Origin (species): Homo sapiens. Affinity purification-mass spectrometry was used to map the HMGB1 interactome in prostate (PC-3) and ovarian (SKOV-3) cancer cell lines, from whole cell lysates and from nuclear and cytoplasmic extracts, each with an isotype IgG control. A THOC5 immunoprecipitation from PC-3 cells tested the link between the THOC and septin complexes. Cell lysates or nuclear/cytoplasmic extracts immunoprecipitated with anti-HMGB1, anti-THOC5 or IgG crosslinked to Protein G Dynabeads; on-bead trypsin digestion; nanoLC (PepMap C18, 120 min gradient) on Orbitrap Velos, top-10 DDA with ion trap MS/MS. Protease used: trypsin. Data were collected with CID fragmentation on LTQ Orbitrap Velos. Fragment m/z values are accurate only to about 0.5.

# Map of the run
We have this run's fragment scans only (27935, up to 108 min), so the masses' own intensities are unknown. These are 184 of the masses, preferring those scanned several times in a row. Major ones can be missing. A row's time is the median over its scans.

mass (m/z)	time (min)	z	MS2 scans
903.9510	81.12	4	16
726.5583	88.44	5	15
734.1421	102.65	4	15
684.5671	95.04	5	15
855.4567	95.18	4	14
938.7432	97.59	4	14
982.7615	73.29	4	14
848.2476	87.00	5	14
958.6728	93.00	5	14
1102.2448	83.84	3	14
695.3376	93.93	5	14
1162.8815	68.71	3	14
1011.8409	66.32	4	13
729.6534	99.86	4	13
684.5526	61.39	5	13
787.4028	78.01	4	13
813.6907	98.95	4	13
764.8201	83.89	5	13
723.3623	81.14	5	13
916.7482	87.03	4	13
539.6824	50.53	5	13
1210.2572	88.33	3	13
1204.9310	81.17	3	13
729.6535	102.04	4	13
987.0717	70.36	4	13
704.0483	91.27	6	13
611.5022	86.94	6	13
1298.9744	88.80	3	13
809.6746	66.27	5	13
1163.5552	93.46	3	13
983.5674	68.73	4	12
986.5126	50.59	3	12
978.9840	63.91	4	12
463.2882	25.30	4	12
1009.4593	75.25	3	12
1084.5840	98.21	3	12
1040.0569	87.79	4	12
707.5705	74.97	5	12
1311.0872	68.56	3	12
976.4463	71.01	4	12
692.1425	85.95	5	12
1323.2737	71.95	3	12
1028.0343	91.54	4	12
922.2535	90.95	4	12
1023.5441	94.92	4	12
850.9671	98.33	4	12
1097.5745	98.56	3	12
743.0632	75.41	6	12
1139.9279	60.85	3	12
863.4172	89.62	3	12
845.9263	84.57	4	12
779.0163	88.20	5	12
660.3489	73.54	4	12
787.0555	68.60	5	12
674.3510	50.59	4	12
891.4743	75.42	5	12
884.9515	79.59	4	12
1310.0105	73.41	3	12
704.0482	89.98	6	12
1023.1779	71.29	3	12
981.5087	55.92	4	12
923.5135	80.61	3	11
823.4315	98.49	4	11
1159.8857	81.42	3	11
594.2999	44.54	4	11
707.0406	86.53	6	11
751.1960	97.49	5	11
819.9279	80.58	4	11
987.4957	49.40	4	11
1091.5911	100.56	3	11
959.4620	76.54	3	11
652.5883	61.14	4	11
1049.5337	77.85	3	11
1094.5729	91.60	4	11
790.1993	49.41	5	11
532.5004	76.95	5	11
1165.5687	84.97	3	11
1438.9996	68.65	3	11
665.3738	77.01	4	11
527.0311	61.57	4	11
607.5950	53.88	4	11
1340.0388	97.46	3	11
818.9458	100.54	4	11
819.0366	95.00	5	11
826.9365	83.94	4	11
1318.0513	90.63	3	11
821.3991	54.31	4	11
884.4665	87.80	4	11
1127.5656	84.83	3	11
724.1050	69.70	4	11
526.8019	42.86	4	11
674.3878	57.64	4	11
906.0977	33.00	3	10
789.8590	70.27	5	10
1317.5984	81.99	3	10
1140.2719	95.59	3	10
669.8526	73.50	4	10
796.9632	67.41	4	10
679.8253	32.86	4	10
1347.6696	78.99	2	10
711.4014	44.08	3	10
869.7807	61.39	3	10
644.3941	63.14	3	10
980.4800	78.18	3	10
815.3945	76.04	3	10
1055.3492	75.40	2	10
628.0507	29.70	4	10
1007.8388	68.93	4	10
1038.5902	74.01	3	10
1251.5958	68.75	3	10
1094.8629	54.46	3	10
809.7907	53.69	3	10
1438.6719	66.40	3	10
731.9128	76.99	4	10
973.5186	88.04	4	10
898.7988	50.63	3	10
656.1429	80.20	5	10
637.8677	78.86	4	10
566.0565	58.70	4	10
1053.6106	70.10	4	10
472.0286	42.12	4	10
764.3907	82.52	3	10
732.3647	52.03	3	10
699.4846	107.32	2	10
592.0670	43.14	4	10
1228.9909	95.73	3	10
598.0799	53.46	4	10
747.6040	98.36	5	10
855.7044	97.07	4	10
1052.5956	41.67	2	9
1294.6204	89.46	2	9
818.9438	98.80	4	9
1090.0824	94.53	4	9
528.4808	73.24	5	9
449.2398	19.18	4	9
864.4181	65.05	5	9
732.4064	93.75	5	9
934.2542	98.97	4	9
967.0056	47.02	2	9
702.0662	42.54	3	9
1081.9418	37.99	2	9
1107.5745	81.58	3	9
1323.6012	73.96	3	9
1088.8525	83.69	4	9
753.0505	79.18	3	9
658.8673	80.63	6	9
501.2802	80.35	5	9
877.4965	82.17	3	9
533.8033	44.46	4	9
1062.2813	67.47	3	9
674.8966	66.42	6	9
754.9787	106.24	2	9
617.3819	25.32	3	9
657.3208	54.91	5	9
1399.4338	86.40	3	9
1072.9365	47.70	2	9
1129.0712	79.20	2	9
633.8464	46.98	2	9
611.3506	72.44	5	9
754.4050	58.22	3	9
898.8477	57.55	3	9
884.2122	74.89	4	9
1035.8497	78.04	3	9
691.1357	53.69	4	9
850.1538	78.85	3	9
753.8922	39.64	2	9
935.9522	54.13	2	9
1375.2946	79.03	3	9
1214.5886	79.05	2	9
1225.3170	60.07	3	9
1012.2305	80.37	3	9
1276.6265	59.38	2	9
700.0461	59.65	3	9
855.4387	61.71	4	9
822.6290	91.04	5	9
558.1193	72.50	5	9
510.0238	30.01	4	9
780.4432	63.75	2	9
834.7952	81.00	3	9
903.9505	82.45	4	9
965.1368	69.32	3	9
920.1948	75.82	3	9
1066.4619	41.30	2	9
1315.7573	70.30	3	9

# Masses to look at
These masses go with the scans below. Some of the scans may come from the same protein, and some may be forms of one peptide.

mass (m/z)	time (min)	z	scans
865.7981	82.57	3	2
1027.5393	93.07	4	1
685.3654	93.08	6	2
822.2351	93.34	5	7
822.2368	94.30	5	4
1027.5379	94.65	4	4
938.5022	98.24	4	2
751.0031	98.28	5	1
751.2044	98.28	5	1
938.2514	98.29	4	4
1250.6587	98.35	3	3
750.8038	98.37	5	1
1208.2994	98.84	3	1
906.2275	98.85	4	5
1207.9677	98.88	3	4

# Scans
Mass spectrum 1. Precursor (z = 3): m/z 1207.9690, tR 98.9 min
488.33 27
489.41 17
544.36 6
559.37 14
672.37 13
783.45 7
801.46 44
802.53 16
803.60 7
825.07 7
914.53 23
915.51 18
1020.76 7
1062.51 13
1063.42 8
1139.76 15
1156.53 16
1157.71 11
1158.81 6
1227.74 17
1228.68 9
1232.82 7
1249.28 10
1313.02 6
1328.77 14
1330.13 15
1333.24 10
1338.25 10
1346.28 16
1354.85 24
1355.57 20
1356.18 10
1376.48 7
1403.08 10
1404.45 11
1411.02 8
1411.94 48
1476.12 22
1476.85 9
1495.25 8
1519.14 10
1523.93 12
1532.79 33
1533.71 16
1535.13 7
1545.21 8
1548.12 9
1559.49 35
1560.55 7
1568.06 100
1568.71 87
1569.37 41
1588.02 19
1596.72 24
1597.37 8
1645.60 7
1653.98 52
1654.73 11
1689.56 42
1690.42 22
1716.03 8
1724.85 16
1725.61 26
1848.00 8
Best candidate: GNYSERVGAGAPVYLAAVLEYLTAEILELAGNAAR
Probability correct: 90%
Peaks accounted for:
* 488.33 = y5
* 559.37 = y6
* 672.37 = y7
* 801.46 = y8
* 914.53 = y9
* 1156.53 = y11
* 1227.74 = y12
* 1328.77 = y13
* 1062.51 = b11
* 1354.85 = b26^2
* 1476.12 = b28^2
* 1532.79 = b29^2
* 1568.06 = b30^2
* 1596.72 = b31^2
* 1724.85 = b34^2
* 783.45 = y8-18
* 802.53 = y8 iso1
* 1063.42 = b11 iso1
* 1157.71 = y11 iso1
* 1228.68 = y12 iso1

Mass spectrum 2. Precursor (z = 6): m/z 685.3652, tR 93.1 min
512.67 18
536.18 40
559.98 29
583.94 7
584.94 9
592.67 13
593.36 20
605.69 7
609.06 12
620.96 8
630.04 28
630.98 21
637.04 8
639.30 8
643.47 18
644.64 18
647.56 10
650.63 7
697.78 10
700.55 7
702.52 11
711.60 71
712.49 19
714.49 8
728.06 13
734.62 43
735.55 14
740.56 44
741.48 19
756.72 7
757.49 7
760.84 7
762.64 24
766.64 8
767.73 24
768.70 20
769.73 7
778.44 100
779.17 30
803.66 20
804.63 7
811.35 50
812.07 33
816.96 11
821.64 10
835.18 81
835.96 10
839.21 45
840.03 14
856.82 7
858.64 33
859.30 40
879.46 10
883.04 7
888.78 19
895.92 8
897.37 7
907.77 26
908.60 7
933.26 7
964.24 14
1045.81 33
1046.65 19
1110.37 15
Best candidate: GNYSERVGAGAPVYLAAVLEYLTAEILELAGNAARDNKK
Probability correct: 90%
Peaks accounted for:
* 700.55 = y13^2
* 821.64 = y15^2
* 964.24 = y18^2
* 1045.81 = y19^2
* 1110.37 = y20^2
* 740.56 = y20^3
* 778.44 = y21^3
* 811.35 = y22^3
* 835.18 = y23^3
* 858.64 = y24^3
* 630.04 = b13^2
* 711.60 = b14^2
* 803.66 = b16^2
* 839.21 = b17^2
* 888.78 = b18^2

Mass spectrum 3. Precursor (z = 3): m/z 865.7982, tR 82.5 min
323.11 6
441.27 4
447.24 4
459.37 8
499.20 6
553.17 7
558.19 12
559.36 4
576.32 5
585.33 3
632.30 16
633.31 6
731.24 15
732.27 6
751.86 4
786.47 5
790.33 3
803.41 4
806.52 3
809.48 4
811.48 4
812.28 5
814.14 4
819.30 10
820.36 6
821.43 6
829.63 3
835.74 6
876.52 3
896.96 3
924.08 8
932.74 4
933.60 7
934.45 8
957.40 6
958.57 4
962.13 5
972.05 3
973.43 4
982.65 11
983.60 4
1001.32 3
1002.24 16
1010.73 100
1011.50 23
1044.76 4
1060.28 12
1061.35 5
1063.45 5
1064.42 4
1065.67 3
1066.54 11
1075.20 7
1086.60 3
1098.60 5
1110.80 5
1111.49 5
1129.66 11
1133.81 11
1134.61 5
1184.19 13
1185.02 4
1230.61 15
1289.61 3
Best candidate: EVTFVPGLYKIFDEILVNAADNK
Probability correct: 99%
Peaks accounted for:
* 447.24 = y4
* 632.30 = y6
* 957.40 = y9
* 1086.60 = y10
* 962.13 = y17^2
* 1010.73 = y18^2
* 1060.28 = y19^2
* 1133.81 = y20^2
* 1184.19 = y21^2
* 576.32 = b5
* 876.52 = b15^2
* 982.65 = b17^2
* 1075.20 = b19^2
* 1110.80 = b20^2
* 558.19 = b5-18
* 1230.61 = b11-17
* 731.24 = y7 or y13^2
* 1066.54 = b19-17^2 or b19-18^2
* 559.36 = b5-18 iso1
* 633.31 = y6 iso1
* 958.57 = y9 iso1

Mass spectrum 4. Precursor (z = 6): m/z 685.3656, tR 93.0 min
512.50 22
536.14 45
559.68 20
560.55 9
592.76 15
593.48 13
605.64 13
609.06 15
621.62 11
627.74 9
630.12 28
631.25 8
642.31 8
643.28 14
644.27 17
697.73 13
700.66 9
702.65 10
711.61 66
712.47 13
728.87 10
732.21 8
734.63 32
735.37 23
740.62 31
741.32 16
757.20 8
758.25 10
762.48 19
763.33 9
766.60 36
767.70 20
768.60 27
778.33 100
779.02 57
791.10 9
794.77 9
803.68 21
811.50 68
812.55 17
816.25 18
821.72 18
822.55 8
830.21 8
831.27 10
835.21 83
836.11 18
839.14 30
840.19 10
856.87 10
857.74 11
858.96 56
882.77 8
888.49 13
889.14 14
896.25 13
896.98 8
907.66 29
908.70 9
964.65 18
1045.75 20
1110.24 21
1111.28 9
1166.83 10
The same precursor as scan 2 and at about the same time. The peaks in common include scan 2's b18^2, y19^2, y20^2, y20^3, y21^3, y22^3, y23^3 and y24^3.
Best candidate: GNYSERVGAGAPVYLAAVLEYLTAEILELAGNAARDNKK
Probability correct: 90%
Peaks accounted for:
* 1045.75 = y19^2
* 1110.24 = y20^2
* 740.62 = y20^3
* 1166.83 = y21^2
* 778.33 = y21^3
* 811.50 = y22^3
* 835.21 = y23^3
* 858.96 = y24^3
* 711.61 = b14^2
* 803.68 = b16^2
* 839.14 = b17^2
* 888.49 = b18^2
* 642.31 = y5-18

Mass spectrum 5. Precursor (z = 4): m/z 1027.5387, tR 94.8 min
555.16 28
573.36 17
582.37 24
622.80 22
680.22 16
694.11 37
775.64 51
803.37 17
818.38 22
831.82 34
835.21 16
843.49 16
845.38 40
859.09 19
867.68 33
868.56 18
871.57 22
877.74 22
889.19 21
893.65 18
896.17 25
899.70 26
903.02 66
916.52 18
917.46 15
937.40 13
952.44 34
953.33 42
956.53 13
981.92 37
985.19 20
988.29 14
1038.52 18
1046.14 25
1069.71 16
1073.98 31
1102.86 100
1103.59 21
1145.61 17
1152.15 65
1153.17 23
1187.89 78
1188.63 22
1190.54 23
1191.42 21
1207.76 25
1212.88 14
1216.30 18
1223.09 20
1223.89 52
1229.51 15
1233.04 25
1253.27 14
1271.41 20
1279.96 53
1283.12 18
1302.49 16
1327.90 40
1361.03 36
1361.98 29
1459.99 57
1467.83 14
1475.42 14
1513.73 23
Best candidate: KGNYSERVGAGAPVYLAAVLEYLTAEILELAGNAARDNK
Probability correct: 99%
Peaks accounted for:
* 845.38 = y8
* 916.52 = y9
* 1513.73 = y14
* 843.49 = y16^2
* 1046.14 = y19^2
* 1102.86 = y20^2
* 1152.15 = y21^2
* 1187.89 = y22^2
* 1223.09 = y23^2
* 1279.96 = y24^2
* 1361.03 = y25^2
* 835.21 = b7
* 1190.54 = b12
* 694.11 = b14^2
* 775.64 = b15^2
* 831.82 = b16^2
* 867.68 = b17^2
* 903.02 = b18^2
* 952.44 = b19^2
* 1073.98 = b21^2
* 1475.42 = b28^2
* 818.38 = b7-17
* 1253.27 = b24-18^2
* 1191.42 = b12 iso1

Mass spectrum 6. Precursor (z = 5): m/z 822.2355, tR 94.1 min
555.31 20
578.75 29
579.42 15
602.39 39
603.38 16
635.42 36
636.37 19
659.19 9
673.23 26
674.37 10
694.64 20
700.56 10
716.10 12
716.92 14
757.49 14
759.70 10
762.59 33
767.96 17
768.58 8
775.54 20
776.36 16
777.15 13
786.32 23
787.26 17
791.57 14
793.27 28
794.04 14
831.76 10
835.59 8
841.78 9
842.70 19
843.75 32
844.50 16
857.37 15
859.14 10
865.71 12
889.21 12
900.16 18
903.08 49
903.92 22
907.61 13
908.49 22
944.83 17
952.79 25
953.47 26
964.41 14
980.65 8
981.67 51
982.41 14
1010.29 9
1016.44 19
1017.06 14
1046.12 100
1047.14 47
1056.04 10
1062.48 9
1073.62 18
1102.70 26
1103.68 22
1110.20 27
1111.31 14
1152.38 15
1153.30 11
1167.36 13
Same neutral mass as scan 5, at another charge. Shared peaks include that scan's b15^2, b18^2, b19^2, b21^2, y16^2, y19^2, y20^2 and y21^2.
Best candidate: KGNYSERVGAGAPVYLAAVLEYLTAEILELAGNAARDNK
Probability correct: 99%
Peaks accounted for:
* 843.75 = y16^2
* 981.67 = y18^2
* 1046.12 = y19^2
* 1102.70 = y20^2
* 1152.38 = y21^2
* 1062.48 = b10
* 775.54 = b15^2
* 903.08 = b18^2
* 952.79 = b19^2
* 1073.62 = b21^2

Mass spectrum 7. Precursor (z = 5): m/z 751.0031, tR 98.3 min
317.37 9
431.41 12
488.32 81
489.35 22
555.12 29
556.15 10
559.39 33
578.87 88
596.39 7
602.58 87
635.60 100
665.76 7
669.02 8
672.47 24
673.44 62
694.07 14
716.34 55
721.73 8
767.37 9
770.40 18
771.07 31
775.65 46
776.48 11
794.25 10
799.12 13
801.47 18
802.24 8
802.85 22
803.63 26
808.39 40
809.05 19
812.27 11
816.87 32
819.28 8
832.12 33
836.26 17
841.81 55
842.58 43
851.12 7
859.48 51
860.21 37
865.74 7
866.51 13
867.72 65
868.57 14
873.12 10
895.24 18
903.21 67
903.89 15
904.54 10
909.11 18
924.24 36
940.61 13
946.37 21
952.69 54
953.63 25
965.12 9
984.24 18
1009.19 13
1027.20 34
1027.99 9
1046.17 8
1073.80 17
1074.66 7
Best candidate: KGNYSERVGAGAPVYLAAVLEYLTAEILELAGNAAR picked at isotope +1
Probability correct: 90%
Peaks accounted for:
* 317.37 = y3
* 431.41 = y4
* 488.32 = y5
* 559.39 = y6
* 672.47 = y7
* 801.47 = y8
* 721.73 = y14^2
* 924.24 = y17^2
* 694.07 = b14^2
* 775.65 = b15^2
* 832.12 = b16^2
* 903.21 = b18^2
* 602.58 = b18^3
* 952.69 = b19^2
* 673.44 = b20^3
* 1073.80 = b21^2
* 716.34 = b21^3
* 808.39 = b23^3
* 865.74 = b25^3
* 984.24 = b28^3
* 1027.20 = b29^3
* 867.72 = b17^2 or y16^2
* 1009.19 = y19^2 or b20^2
* 489.35 = y5 iso1

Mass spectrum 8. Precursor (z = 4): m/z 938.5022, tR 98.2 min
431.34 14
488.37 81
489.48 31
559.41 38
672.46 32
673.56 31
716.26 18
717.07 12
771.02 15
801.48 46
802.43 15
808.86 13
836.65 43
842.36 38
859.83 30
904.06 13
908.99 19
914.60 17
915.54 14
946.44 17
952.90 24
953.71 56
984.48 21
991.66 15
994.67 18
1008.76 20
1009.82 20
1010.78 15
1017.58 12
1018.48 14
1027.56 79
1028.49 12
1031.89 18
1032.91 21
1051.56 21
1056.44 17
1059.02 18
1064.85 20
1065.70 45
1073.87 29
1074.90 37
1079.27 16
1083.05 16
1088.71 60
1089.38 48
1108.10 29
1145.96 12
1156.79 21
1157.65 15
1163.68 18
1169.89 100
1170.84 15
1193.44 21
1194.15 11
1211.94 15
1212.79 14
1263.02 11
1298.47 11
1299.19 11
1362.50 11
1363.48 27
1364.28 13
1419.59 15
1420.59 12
Best candidate: KGNYSERVGAGAPVYLAAVLEYLTAEILELAGNAAR picked at isotope +1
Probability correct: 40%
Lower-ranked matches: KGNYSER(cit)VGAGAPVYLAAVLEYLTAEILELAGNAAR, 20%; KGN(deam)YSERVGAGAPVYLAAVLEYLTAEILELAGNAAR, 20%
Fragments explained for the first candidate:
* 431.34 = y4
* 488.37 = y5
* 559.41 = y6
* 672.46 = y7
* 801.48 = y8
* 914.60 = y9
* 1027.56 = y10
* 1156.79 = y11
* 991.66 = b9
* 952.90 = b19^2
* 1073.87 = b21^2
* 1211.94 = b23^2
* 1362.50 = b26^2
* 1088.71 = b31^3
* 1064.85 = b21-18^2 or b30^3
* 489.48 = y5 iso1
* 802.43 = y8 iso1
* 1028.49 = y10 iso1
* 1157.65 = y11 iso1

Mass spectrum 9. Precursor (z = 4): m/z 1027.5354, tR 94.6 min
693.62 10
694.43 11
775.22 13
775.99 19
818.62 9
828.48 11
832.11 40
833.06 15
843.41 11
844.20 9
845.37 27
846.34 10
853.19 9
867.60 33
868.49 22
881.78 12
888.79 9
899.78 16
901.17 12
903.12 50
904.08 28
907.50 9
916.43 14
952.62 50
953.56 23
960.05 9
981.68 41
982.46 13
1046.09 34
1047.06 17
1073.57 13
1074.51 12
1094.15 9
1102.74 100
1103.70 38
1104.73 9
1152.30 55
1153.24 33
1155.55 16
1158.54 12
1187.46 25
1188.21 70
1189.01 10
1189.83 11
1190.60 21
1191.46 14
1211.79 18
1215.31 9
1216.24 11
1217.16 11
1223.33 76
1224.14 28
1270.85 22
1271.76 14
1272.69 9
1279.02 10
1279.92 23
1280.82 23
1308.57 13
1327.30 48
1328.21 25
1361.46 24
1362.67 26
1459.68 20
Same precursor as scan 5 and at about the same time. The peaks in common include scan 5's y8, y9, y19^2, y20^2, y21^2, y23^2, y24^2 and y25^2.
Best candidate: KGNYSERVGAGAPVYLAAVLEYLTAEILELAGNAARDNK
Probability correct: 90%
Peaks accounted for:
* 845.37 = y8
* 916.43 = y9
* 1158.54 = y11
* 981.68 = y18^2
* 1046.09 = y19^2
* 1102.74 = y20^2
* 1152.30 = y21^2
* 1223.33 = y23^2
* 1279.92 = y24^2
* 1361.46 = y25^2
* 1459.68 = y27^2
* 1327.30 = y38^3
* 1190.60 = b12
* 832.11 = b16^2
* 867.60 = b17^2
* 903.12 = b18^2
* 952.62 = b19^2
* 1073.57 = b21^2
* 1211.79 = b23^2
* 846.34 = y8 iso1
* 1191.46 = b12 iso1

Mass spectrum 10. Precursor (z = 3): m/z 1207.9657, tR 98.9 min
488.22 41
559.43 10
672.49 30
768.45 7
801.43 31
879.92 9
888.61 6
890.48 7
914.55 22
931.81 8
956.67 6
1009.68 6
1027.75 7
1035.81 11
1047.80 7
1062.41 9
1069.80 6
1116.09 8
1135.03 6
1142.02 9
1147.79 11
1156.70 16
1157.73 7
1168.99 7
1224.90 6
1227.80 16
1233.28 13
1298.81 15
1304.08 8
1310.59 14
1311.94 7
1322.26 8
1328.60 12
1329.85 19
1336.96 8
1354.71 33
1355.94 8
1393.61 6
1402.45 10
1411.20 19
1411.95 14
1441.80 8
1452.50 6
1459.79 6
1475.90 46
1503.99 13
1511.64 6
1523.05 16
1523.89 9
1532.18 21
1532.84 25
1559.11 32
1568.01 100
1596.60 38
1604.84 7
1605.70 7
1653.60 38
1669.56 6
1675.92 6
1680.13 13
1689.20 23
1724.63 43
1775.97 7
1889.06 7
Same precursor as scan 1 and at about the same time. The peaks in common include that scan's b34^2, y5, y6, y7, y8, y9, y11 and y12.
Best candidate: GNYSERVGAGAPVYLAAVLEYLTAEILELAGNAAR
Probability correct: 99%
Peaks accounted for:
* 488.22 = y5
* 559.43 = y6
* 672.49 = y7
* 801.43 = y8
* 914.55 = y9
* 1027.75 = y10
* 1156.70 = y11
* 1227.80 = y12
* 1441.80 = y14
* 1604.84 = y15
* 1062.41 = b11
* 1775.97 = b18
* 888.61 = b18^2
* 1889.06 = b19
* 1147.79 = b22^2
* 1354.71 = b26^2
* 1411.20 = b27^2
* 1475.90 = b28^2
* 1532.18 = b29^2
* 1568.01 = b30^2
* 1596.60 = b31^2
* 1653.60 = b32^2
* 1689.20 = b33^2
* 1724.63 = b34^2
* 1035.81 = y20-18^2
* 1224.90 = b24-18^2
* 1402.45 = b27-18^2
* 1559.11 = b30-18^2
* 1680.13 = b33-18^2
* 1157.73 = y11 iso1

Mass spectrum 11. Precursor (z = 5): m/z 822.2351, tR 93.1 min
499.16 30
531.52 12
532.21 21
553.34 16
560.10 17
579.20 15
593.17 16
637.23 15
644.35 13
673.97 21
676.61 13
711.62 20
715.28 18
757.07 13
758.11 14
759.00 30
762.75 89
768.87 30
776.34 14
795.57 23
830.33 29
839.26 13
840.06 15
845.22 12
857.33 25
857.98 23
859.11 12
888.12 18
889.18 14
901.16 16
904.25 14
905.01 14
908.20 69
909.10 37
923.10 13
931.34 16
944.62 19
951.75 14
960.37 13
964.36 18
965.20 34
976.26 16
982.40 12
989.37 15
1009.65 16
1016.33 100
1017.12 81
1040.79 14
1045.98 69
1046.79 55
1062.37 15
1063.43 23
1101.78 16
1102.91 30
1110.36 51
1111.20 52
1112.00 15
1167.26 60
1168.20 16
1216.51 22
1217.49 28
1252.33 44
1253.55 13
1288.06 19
The same neutral mass as scan 2, in a different charge state and at about the same time. The peaks in common include that scan's b14^2, y19^2 and y20^2.
Best candidate: GNYSERVGAGAPVYLAAVLEYLTAEILELAGNAARDNKK
Probability correct: 90%
Peaks accounted for:
* 757.07 = y14^2
* 1045.98 = y19^2
* 1110.36 = y20^2
* 1216.51 = y22^2
* 1016.33 = y28^3
* 1062.37 = b11
* 711.62 = b14^2
* 1009.65 = b20^2

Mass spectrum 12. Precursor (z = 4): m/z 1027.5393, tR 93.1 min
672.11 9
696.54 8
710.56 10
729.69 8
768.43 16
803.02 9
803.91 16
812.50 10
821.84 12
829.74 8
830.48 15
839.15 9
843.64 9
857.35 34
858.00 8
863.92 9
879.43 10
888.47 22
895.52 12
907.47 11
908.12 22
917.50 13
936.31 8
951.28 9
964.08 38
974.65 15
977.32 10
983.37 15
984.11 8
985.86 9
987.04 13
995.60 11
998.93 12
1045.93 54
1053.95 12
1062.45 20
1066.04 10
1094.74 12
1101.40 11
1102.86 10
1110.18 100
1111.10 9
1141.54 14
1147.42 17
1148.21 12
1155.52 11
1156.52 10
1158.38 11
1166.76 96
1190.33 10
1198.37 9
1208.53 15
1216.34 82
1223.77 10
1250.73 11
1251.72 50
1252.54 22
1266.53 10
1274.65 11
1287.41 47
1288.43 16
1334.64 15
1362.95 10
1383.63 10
Same neutral mass as scan 11, at another charge and at about the same time. Recurring here: scan 11's b11, y19^2, y20^2 and y22^2.
Best candidate: GNYSERVGAGAPVYLAAVLEYLTAEILELAGNAARDNKK
Probability correct: 90%
Peaks accounted for:
* 857.35 = y16^2
* 964.08 = y18^2
* 1045.93 = y19^2
* 1110.18 = y20^2
* 1166.76 = y21^2
* 1216.34 = y22^2
* 1251.72 = y23^2
* 1287.41 = y24^2
* 1062.45 = b11
* 839.15 = b17^2
* 888.47 = b18^2
* 1198.37 = b23^2
* 1141.54 = b12-18

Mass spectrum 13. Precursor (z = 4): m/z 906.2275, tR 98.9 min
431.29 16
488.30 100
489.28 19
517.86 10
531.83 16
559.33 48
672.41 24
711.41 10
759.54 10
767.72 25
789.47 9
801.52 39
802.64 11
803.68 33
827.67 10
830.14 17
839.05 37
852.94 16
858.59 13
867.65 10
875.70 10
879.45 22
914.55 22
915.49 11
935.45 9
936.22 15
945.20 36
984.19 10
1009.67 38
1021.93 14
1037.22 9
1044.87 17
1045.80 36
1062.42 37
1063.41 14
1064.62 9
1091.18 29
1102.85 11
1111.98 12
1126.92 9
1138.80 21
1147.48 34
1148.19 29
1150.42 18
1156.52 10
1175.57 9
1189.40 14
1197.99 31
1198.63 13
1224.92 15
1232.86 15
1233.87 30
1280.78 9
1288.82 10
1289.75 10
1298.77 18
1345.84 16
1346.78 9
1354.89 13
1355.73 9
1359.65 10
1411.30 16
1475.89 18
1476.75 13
The same neutral mass as scan 1, in a different charge state and at about the same time. The peaks in common include scan 1's b26^2, b28^2, y5, y6, y7, y8, y9 and y11.
Best candidate: GNYSERVGAGAPVYLAAVLEYLTAEILELAGNAAR
Probability correct: 99%
Peaks accounted for:
* 431.29 = y4
* 488.30 = y5
* 559.33 = y6
* 672.41 = y7
* 801.52 = y8
* 914.55 = y9
* 1156.52 = y11
* 867.65 = y16^2
* 1044.87 = y20^2
* 1280.78 = y24^2
* 1062.42 = b11
* 531.83 = b11^2
* 711.41 = b14^2
* 803.68 = b16^2
* 839.05 = b17^2
* 945.20 = b19^2
* 1091.18 = b21^2
* 1147.48 = b22^2
* 1197.99 = b23^2
* 1233.87 = b24^2
* 1354.89 = b26^2
* 1411.30 = b27^2
* 1475.89 = b28^2
* 830.14 = b17-18^2
* 879.45 = b18-18^2
* 936.22 = b19-18^2
* 1345.84 = b26-18^2
* 489.28 = y5 iso1
* 802.64 = y8 iso1
* 915.49 = y9 iso1
* 1063.41 = b11 iso1

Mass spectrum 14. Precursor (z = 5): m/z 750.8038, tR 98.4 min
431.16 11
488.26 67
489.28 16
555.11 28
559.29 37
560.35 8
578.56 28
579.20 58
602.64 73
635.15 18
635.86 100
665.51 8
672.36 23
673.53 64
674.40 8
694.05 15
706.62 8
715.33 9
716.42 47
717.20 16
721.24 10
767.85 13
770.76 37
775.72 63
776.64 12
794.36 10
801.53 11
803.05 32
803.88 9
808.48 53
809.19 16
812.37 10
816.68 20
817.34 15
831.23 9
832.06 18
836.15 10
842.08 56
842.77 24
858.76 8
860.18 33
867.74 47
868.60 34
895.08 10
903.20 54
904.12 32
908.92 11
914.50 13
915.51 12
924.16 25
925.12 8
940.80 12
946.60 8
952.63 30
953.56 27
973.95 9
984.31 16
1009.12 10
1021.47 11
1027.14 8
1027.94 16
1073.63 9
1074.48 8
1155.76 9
Compared with scan 1, the neutral mass is about 128.10 Da heavier. Recurring here: scan 1's y5, y6, y7, y8 and y9.
Best candidate: KGNYSERVGAGAPVYLAAVLEYLTAEILELAGNAAR
Probability correct: 99%
Peaks accounted for:
* 431.16 = y4
* 488.26 = y5
* 559.29 = y6
* 672.36 = y7
* 801.53 = y8
* 914.50 = y9
* 803.05 = y15^2
* 924.16 = y17^2
* 694.05 = b14^2
* 775.72 = b15^2
* 832.06 = b16^2
* 903.20 = b18^2
* 602.64 = b18^3
* 952.63 = b19^2
* 1073.63 = b21^2
* 716.42 = b21^3
* 770.76 = b22^3
* 808.48 = b23^3
* 842.08 = b24^3
* 946.60 = b27^3
* 817.34 = b7-18
* 867.74 = b17^2 or y16^2
* 1009.12 = y19^2 or b20^2
* 489.28 = y5 iso1

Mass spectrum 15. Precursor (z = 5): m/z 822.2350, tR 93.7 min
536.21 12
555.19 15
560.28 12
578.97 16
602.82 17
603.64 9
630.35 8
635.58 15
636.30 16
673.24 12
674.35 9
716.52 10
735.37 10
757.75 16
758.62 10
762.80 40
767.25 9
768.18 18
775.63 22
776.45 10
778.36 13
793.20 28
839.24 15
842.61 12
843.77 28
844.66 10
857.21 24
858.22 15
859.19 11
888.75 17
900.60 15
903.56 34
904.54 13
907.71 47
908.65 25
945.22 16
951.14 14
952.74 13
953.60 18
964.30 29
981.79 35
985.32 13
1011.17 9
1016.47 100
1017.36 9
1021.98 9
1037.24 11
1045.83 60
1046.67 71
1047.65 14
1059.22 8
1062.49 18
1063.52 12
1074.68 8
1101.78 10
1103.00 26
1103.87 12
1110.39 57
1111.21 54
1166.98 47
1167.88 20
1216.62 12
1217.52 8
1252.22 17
Same precursor as scan 6 and at about the same time. Shared peaks include that scan's b10, b15^2, b19^2, y18^2 and y19^2.
Best candidate: KGNYSERVGAGAPVYLAAVLEYLTAEILELAGNAARDNK
Probability correct: 90%
Peaks accounted for:
* 981.79 = y18^2
* 1045.83 = y19^2
* 1062.49 = b10
* 560.28 = b11^2
* 775.63 = b15^2
* 952.74 = b19^2
* 1063.52 = b10 iso1

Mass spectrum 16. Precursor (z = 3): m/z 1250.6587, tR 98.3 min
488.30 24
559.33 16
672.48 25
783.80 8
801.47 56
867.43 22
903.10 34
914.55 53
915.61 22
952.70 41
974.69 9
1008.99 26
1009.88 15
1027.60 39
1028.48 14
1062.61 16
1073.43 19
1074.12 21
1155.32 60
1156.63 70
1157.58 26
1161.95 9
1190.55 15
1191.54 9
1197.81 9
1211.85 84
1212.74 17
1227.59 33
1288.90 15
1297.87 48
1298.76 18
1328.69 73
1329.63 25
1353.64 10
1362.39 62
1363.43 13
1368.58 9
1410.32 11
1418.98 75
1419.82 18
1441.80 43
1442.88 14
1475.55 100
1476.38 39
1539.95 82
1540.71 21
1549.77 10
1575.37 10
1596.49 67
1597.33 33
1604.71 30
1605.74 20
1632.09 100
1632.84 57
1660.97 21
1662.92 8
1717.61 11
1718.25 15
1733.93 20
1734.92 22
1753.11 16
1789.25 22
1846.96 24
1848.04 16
The same neutral mass as scan 14, in a different charge state and at about the same time. Recurring here: that scan's b18^2, b19^2, b21^2, y5, y6, y7, y8 and y9.
Best candidate: KGNYSERVGAGAPVYLAAVLEYLTAEILELAGNAAR
Probability correct: 90%
Peaks accounted for:
* 488.30 = y5
* 559.33 = y6
* 672.48 = y7
* 801.47 = y8
* 914.55 = y9
* 1027.60 = y10
* 1156.63 = y11
* 1227.59 = y12
* 1328.69 = y13
* 1441.80 = y14
* 1604.71 = y15
* 1846.96 = y17
* 1062.61 = b10
* 1190.55 = b12
* 1549.77 = b15
* 1662.92 = b16
* 903.10 = b18^2
* 952.70 = b19^2
* 1073.43 = b21^2
* 1155.32 = b22^2
* 1211.85 = b23^2
* 1297.87 = b25^2
* 1362.39 = b26^2
* 1418.98 = b27^2
* 1475.55 = b28^2
* 1539.95 = b29^2
* 1596.49 = b30^2
* 1632.09 = b31^2
* 1717.61 = b33^2
* 1753.11 = b34^2
* 1288.90 = b25-18^2
* 867.43 = b17^2 or y16^2
* 1008.99 = y19^2 or b20^2
* 1733.93 = y16 or b17
* 915.61 = y9 iso1
* 1028.48 = y10 iso1
* 1157.58 = y11 iso1
* 1191.54 = b12 iso1
* 1329.63 = y13 iso1
* 1442.88 = y14 iso1
* 1605.74 = y15 iso1
* 1848.04 = y17 iso1

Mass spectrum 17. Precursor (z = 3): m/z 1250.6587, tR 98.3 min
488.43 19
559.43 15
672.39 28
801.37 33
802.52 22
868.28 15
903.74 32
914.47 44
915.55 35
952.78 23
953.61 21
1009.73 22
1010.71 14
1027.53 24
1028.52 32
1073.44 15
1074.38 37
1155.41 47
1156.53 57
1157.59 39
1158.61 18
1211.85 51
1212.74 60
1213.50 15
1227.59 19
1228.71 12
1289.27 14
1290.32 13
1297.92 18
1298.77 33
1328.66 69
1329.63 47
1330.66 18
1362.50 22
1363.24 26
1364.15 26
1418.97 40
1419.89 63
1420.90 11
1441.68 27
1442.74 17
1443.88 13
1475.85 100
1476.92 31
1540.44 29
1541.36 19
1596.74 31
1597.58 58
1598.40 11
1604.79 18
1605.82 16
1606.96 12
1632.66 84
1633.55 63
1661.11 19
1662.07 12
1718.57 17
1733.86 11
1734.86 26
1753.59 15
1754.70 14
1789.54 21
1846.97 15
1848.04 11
The same precursor as scan 16 and at about the same time. Recurring here: that scan's y9, y10, y11, y12, y13, y14, y15 and y17.
Best candidate: KGNYSERVGAGAPVYLAAVLEYLTAEILELAGNAAR
Probability correct: 90%
Peaks accounted for:
* 672.39 = y7
* 801.37 = y8
* 914.47 = y9
* 1027.53 = y10
* 1156.53 = y11
* 1227.59 = y12
* 1328.66 = y13
* 1441.68 = y14
* 1604.79 = y15
* 1846.97 = y17
* 952.78 = b19^2
* 1073.44 = b21^2
* 1155.41 = b22^2
* 1211.85 = b23^2
* 1297.92 = b25^2
* 1362.50 = b26^2
* 1418.97 = b27^2
* 1596.74 = b30^2
* 1733.86 = y16 or b17
* 802.52 = y8 iso1
* 1157.59 = y11 iso1
* 1228.71 = y12 iso1
* 1329.63 = y13 iso1
* 1442.74 = y14 iso1
* 1605.82 = y15 iso1
* 1848.04 = y17 iso1

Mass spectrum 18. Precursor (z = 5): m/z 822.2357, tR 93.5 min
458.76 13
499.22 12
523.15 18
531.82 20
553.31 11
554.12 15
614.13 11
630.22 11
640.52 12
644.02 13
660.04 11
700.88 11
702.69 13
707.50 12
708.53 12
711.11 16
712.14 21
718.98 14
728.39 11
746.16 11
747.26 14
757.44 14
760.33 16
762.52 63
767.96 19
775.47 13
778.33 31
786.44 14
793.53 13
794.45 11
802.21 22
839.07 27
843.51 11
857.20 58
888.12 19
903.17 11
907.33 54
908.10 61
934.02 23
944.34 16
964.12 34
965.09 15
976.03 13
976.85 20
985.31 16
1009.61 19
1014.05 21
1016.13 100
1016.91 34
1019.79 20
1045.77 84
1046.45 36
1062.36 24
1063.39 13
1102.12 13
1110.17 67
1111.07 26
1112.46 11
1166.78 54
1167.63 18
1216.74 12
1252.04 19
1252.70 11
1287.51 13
Same precursor as scan 11 and at about the same time. Shared peaks include that scan's b11, b20^2, y19^2, y20^2 and y28^3.
Best candidate: GNYSERVGAGAPVYLAAVLEYLTAEILELAGNAARDNKK
Probability correct: 99%
Peaks accounted for:
* 660.04 = y5
* 802.21 = y7
* 907.33 = y17^2
* 964.12 = y18^2
* 1045.77 = y19^2
* 1110.17 = y20^2
* 1166.78 = y21^2
* 1287.51 = y24^2
* 1016.13 = y28^3
* 1062.36 = b11
* 531.82 = b11^2
* 711.11 = b14^2
* 767.96 = b15^2
* 1009.61 = b20^2
* 458.76 = y8^2 or b9-18^2
* 1063.39 = b11 iso1

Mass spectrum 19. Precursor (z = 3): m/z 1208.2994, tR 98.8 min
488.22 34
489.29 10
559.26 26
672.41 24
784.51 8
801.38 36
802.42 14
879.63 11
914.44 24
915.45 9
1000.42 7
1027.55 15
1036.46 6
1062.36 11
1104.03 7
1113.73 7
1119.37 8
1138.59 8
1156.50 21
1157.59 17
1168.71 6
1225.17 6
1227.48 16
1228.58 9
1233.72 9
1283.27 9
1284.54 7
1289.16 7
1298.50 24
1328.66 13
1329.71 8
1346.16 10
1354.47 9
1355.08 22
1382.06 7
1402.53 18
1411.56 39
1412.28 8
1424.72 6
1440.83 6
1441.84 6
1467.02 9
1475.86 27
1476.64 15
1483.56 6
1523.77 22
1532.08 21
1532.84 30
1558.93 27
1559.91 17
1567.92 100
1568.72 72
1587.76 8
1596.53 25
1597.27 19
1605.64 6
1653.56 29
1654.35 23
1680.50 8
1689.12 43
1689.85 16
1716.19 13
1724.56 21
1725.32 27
Best candidate: GNYSERVGAGAPVYLAAVLEYLTAEILELAGNAAR picked at isotope +1
Probability correct: 85%
Peaks accounted for:
* 488.22 = y5
* 559.26 = y6
* 672.41 = y7
* 801.38 = y8
* 914.44 = y9
* 1027.55 = y10
* 1156.50 = y11
* 1328.66 = y13
* 1441.84 = y14
* 1062.36 = b11
* 1605.64 = b16
* 1233.72 = b24^2
* 1298.50 = b25^2
* 1355.08 = b26^2
* 1411.56 = b27^2
* 1475.86 = b28^2
* 1532.08 = b29^2
* 1567.92 = b30^2
* 1596.53 = b31^2
* 1653.56 = b32^2
* 1689.12 = b33^2
* 1724.56 = b34^2
* 1424.72 = y14-17
* 879.63 = b18-18^2
* 1289.16 = b25-18^2
* 1558.93 = b30-18^2
* 1346.16 = b26-17^2 or b26-18^2
* 1523.77 = b29-17^2 or b29-18^2
* 489.29 = y5 iso1
* 802.42 = y8 iso1
* 915.45 = y9 iso1
* 1157.59 = y11 iso1
* 1329.71 = y13 iso1

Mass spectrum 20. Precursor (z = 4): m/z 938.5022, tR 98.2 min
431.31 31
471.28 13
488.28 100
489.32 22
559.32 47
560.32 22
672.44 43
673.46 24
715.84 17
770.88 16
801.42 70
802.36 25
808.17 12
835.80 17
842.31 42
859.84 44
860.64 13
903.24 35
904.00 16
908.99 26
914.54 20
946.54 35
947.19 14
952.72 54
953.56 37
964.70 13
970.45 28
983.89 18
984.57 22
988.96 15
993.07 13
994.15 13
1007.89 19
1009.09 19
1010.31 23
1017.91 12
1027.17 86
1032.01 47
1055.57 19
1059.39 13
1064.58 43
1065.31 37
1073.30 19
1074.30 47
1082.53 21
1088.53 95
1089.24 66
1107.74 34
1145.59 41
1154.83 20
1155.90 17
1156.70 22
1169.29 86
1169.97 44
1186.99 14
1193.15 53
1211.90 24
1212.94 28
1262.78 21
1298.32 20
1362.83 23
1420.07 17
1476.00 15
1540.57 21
Best candidate: KGNYSERVGAGAPVYLAAVLEYLTAEILELAGNAAR picked at isotope +1
Probability correct: 60%
Lower-ranked matches: KGN(deam)YSERVGAGAPVYLAAVLEYLTAEILELAGNAAR, 15%
Fragments explained for the first candidate:
* 431.31 = y4
* 488.28 = y5
* 559.32 = y6
* 672.44 = y7
* 801.42 = y8
* 914.54 = y9
* 1156.70 = y11
* 903.24 = b18^2
* 952.72 = b19^2
* 1211.90 = b23^2
* 808.17 = b23^3
* 946.54 = b27^3
* 983.89 = b28^3
* 1027.17 = b29^3
* 1088.53 = b31^3
* 1145.59 = b33^3
* 1169.29 = b34^3
* 471.28 = y5-17
* 964.70 = y18-18^2
* 1064.58 = b30^3 or b21-18^2
* 489.32 = y5 iso1
* 673.46 = y7 iso1
* 802.36 = y8 iso1

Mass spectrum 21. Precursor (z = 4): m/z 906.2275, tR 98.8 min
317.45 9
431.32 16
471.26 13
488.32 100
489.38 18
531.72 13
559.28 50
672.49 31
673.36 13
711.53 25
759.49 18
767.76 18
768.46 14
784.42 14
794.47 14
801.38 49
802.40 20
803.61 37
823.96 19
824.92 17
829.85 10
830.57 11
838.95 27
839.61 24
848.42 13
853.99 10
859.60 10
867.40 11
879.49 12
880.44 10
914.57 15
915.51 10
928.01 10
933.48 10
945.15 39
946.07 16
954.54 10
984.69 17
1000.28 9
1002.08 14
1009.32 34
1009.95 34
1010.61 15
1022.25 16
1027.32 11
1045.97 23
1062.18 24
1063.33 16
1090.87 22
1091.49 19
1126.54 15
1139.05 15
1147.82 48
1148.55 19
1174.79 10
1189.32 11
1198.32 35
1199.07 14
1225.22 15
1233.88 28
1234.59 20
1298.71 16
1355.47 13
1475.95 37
The same precursor as scan 13 and at about the same time. Shared peaks include that scan's b28^2, y4, y5, y6, y7, y8, y9 and y16^2.
Best candidate: GNYSERVGAGAPVYLAAVLEYLTAEILELAGNAAR
Probability correct: 99%
Peaks accounted for:
* 431.32 = y4
* 488.32 = y5
* 559.28 = y6
* 672.49 = y7
* 801.38 = y8
* 914.57 = y9
* 867.40 = y16^2
* 1009.32 = y19^2
* 531.72 = b11^2
* 711.53 = b14^2
* 803.61 = b16^2
* 838.95 = b17^2
* 945.15 = b19^2
* 1009.95 = b20^2
* 1091.49 = b21^2
* 1147.82 = b22^2
* 1198.32 = b23^2
* 1233.88 = b24^2
* 1475.95 = b28^2
* 471.26 = y5-17
* 784.42 = y8-17
* 1010.61 = y10-17
* 829.85 = b17-18^2
* 879.49 = b18-18^2
* 1189.32 = b23-18^2 or y34^3
* 489.38 = y5 iso1
* 673.36 = y7 iso1
* 802.40 = y8 iso1
* 915.51 = y9 iso1

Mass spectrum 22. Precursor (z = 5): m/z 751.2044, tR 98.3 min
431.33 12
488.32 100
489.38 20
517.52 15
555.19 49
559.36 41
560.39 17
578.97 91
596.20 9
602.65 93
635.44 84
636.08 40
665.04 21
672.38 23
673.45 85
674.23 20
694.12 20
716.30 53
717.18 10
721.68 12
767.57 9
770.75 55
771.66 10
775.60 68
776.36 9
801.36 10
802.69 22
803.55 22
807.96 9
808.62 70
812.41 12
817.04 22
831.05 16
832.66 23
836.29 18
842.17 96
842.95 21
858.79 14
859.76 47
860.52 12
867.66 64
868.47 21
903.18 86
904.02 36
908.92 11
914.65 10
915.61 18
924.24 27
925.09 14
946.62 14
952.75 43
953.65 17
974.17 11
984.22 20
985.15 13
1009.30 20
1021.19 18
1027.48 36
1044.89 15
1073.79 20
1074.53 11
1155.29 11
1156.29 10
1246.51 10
Best candidate: KGNYSERVGAGAPVYLAAVLEYLTAEILELAGNAAR picked at isotope +2
Probability correct: 98%
Peaks accounted for:
* 431.33 = y4
* 488.32 = y5
* 559.36 = y6
* 672.38 = y7
* 801.36 = y8
* 914.65 = y9
* 1027.48 = y10
* 665.04 = y13^2
* 721.68 = y14^2
* 924.24 = y17^2
* 1044.89 = y20^2
* 694.12 = b14^2
* 775.60 = b15^2
* 903.18 = b18^2
* 602.65 = b18^3
* 952.75 = b19^2
* 673.45 = b20^3
* 1073.79 = b21^2
* 716.30 = b21^3
* 1155.29 = b22^2
* 770.75 = b22^3
* 842.17 = b24^3
* 867.66 = b17^2 or y16^2
* 1009.30 = y19^2 or b20^2
* 489.38 = y5 iso1
* 560.39 = y6 iso1

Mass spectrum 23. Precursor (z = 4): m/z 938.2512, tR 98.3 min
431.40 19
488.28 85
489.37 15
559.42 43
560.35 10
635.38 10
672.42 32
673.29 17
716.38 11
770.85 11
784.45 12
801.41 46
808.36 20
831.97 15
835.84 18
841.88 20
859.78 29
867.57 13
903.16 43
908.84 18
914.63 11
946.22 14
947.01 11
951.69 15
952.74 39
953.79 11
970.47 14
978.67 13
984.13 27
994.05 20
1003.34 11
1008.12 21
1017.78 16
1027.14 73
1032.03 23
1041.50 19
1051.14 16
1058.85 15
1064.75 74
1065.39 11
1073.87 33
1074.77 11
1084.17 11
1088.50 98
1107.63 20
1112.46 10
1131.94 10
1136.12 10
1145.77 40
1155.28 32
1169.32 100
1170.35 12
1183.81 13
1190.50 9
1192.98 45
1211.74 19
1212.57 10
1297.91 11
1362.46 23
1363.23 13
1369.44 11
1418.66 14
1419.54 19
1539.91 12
Same neutral mass as scan 14, in a different charge state and at about the same time. Shared peaks include that scan's b21^3, b23^3, y4, y5, y6, y7, y8 and y9.
Best candidate: KGNYSERVGAGAPVYLAAVLEYLTAEILELAGNAAR
Probability correct: 99%
Peaks accounted for:
* 431.40 = y4
* 488.28 = y5
* 559.42 = y6
* 672.42 = y7
* 801.41 = y8
* 914.63 = y9
* 1190.50 = b12
* 831.97 = b16^2
* 903.16 = b18^2
* 952.74 = b19^2
* 1073.87 = b21^2
* 716.38 = b21^3
* 1155.28 = b22^2
* 1211.74 = b23^2
* 808.36 = b23^3
* 1297.91 = b25^2
* 1362.46 = b26^2
* 908.84 = b26^3
* 1418.66 = b27^2
* 984.13 = b28^3
* 1539.91 = b29^2
* 1027.14 = b29^3
* 1088.50 = b31^3
* 1107.63 = b32^3
* 1169.32 = b34^3
* 1192.98 = b35^3
* 784.45 = y8-17
* 867.57 = b17^2 or y16^2
* 1064.75 = b30^3 or b21-18^2
* 489.37 = y5 iso1
* 560.35 = y6 iso1
* 673.29 = y7 iso1

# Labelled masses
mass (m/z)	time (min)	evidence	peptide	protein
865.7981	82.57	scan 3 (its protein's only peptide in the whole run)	EVTFVPGLYKIFDEILVNAADNK	TOP2B (or a close relative) (rests on one peptide)
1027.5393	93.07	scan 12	GNYSERVGAGAPVYLAAVLEYLTAEILELAGNAARDNKK	H2AC4 (or a close relative)
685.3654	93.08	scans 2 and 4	GNYSERVGAGAPVYLAAVLEYLTAEILELAGNAARDNKK	H2AC4 (or a close relative)
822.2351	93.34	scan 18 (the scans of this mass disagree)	GNYSERVGAGAPVYLAAVLEYLTAEILELAGNAARDNKK	H2AC4 (or a close relative)
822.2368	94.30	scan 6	KGNYSERVGAGAPVYLAAVLEYLTAEILELAGNAARDNK	H2AC4 (or a close relative)
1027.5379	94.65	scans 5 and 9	KGNYSERVGAGAPVYLAAVLEYLTAEILELAGNAARDNK	H2AC4 (or a close relative)
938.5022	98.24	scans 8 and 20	KGNYSERVGAGAPVYLAAVLEYLTAEILELAGNAAR picked at isotope +1 (uncertain)	H2AC4 (or a close relative), if the peptide is right
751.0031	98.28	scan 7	KGNYSERVGAGAPVYLAAVLEYLTAEILELAGNAAR picked at isotope +1	H2AC4 (or a close relative)
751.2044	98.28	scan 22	KGNYSERVGAGAPVYLAAVLEYLTAEILELAGNAAR picked at isotope +2	H2AC4 (or a close relative)
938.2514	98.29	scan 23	KGNYSERVGAGAPVYLAAVLEYLTAEILELAGNAAR	H2AC4 (or a close relative)
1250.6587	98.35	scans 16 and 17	KGNYSERVGAGAPVYLAAVLEYLTAEILELAGNAAR	H2AC4 (or a close relative)
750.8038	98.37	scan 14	KGNYSERVGAGAPVYLAAVLEYLTAEILELAGNAAR	H2AC4 (or a close relative)
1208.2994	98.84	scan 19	GNYSERVGAGAPVYLAAVLEYLTAEILELAGNAAR picked at isotope +1	H2AC4 (or a close relative)
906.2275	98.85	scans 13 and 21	GNYSERVGAGAPVYLAAVLEYLTAEILELAGNAAR	H2AC4 (or a close relative)
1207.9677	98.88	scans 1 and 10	GNYSERVGAGAPVYLAAVLEYLTAEILELAGNAAR	H2AC4 (or a close relative)

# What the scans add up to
- Scans 1, 2, 4, 5, 6, 7, 8, 9, 10, 11, 12, 13, 14, 15, 16, 17, 18, 19, 21, 22 and 23: 4 peptides of Histone H2A type 1-B/E (H2AC4, P04908). These scans cover residues 37-76 of its 130 residues. Each could also come from a close relative. Scan 20 may belong here too.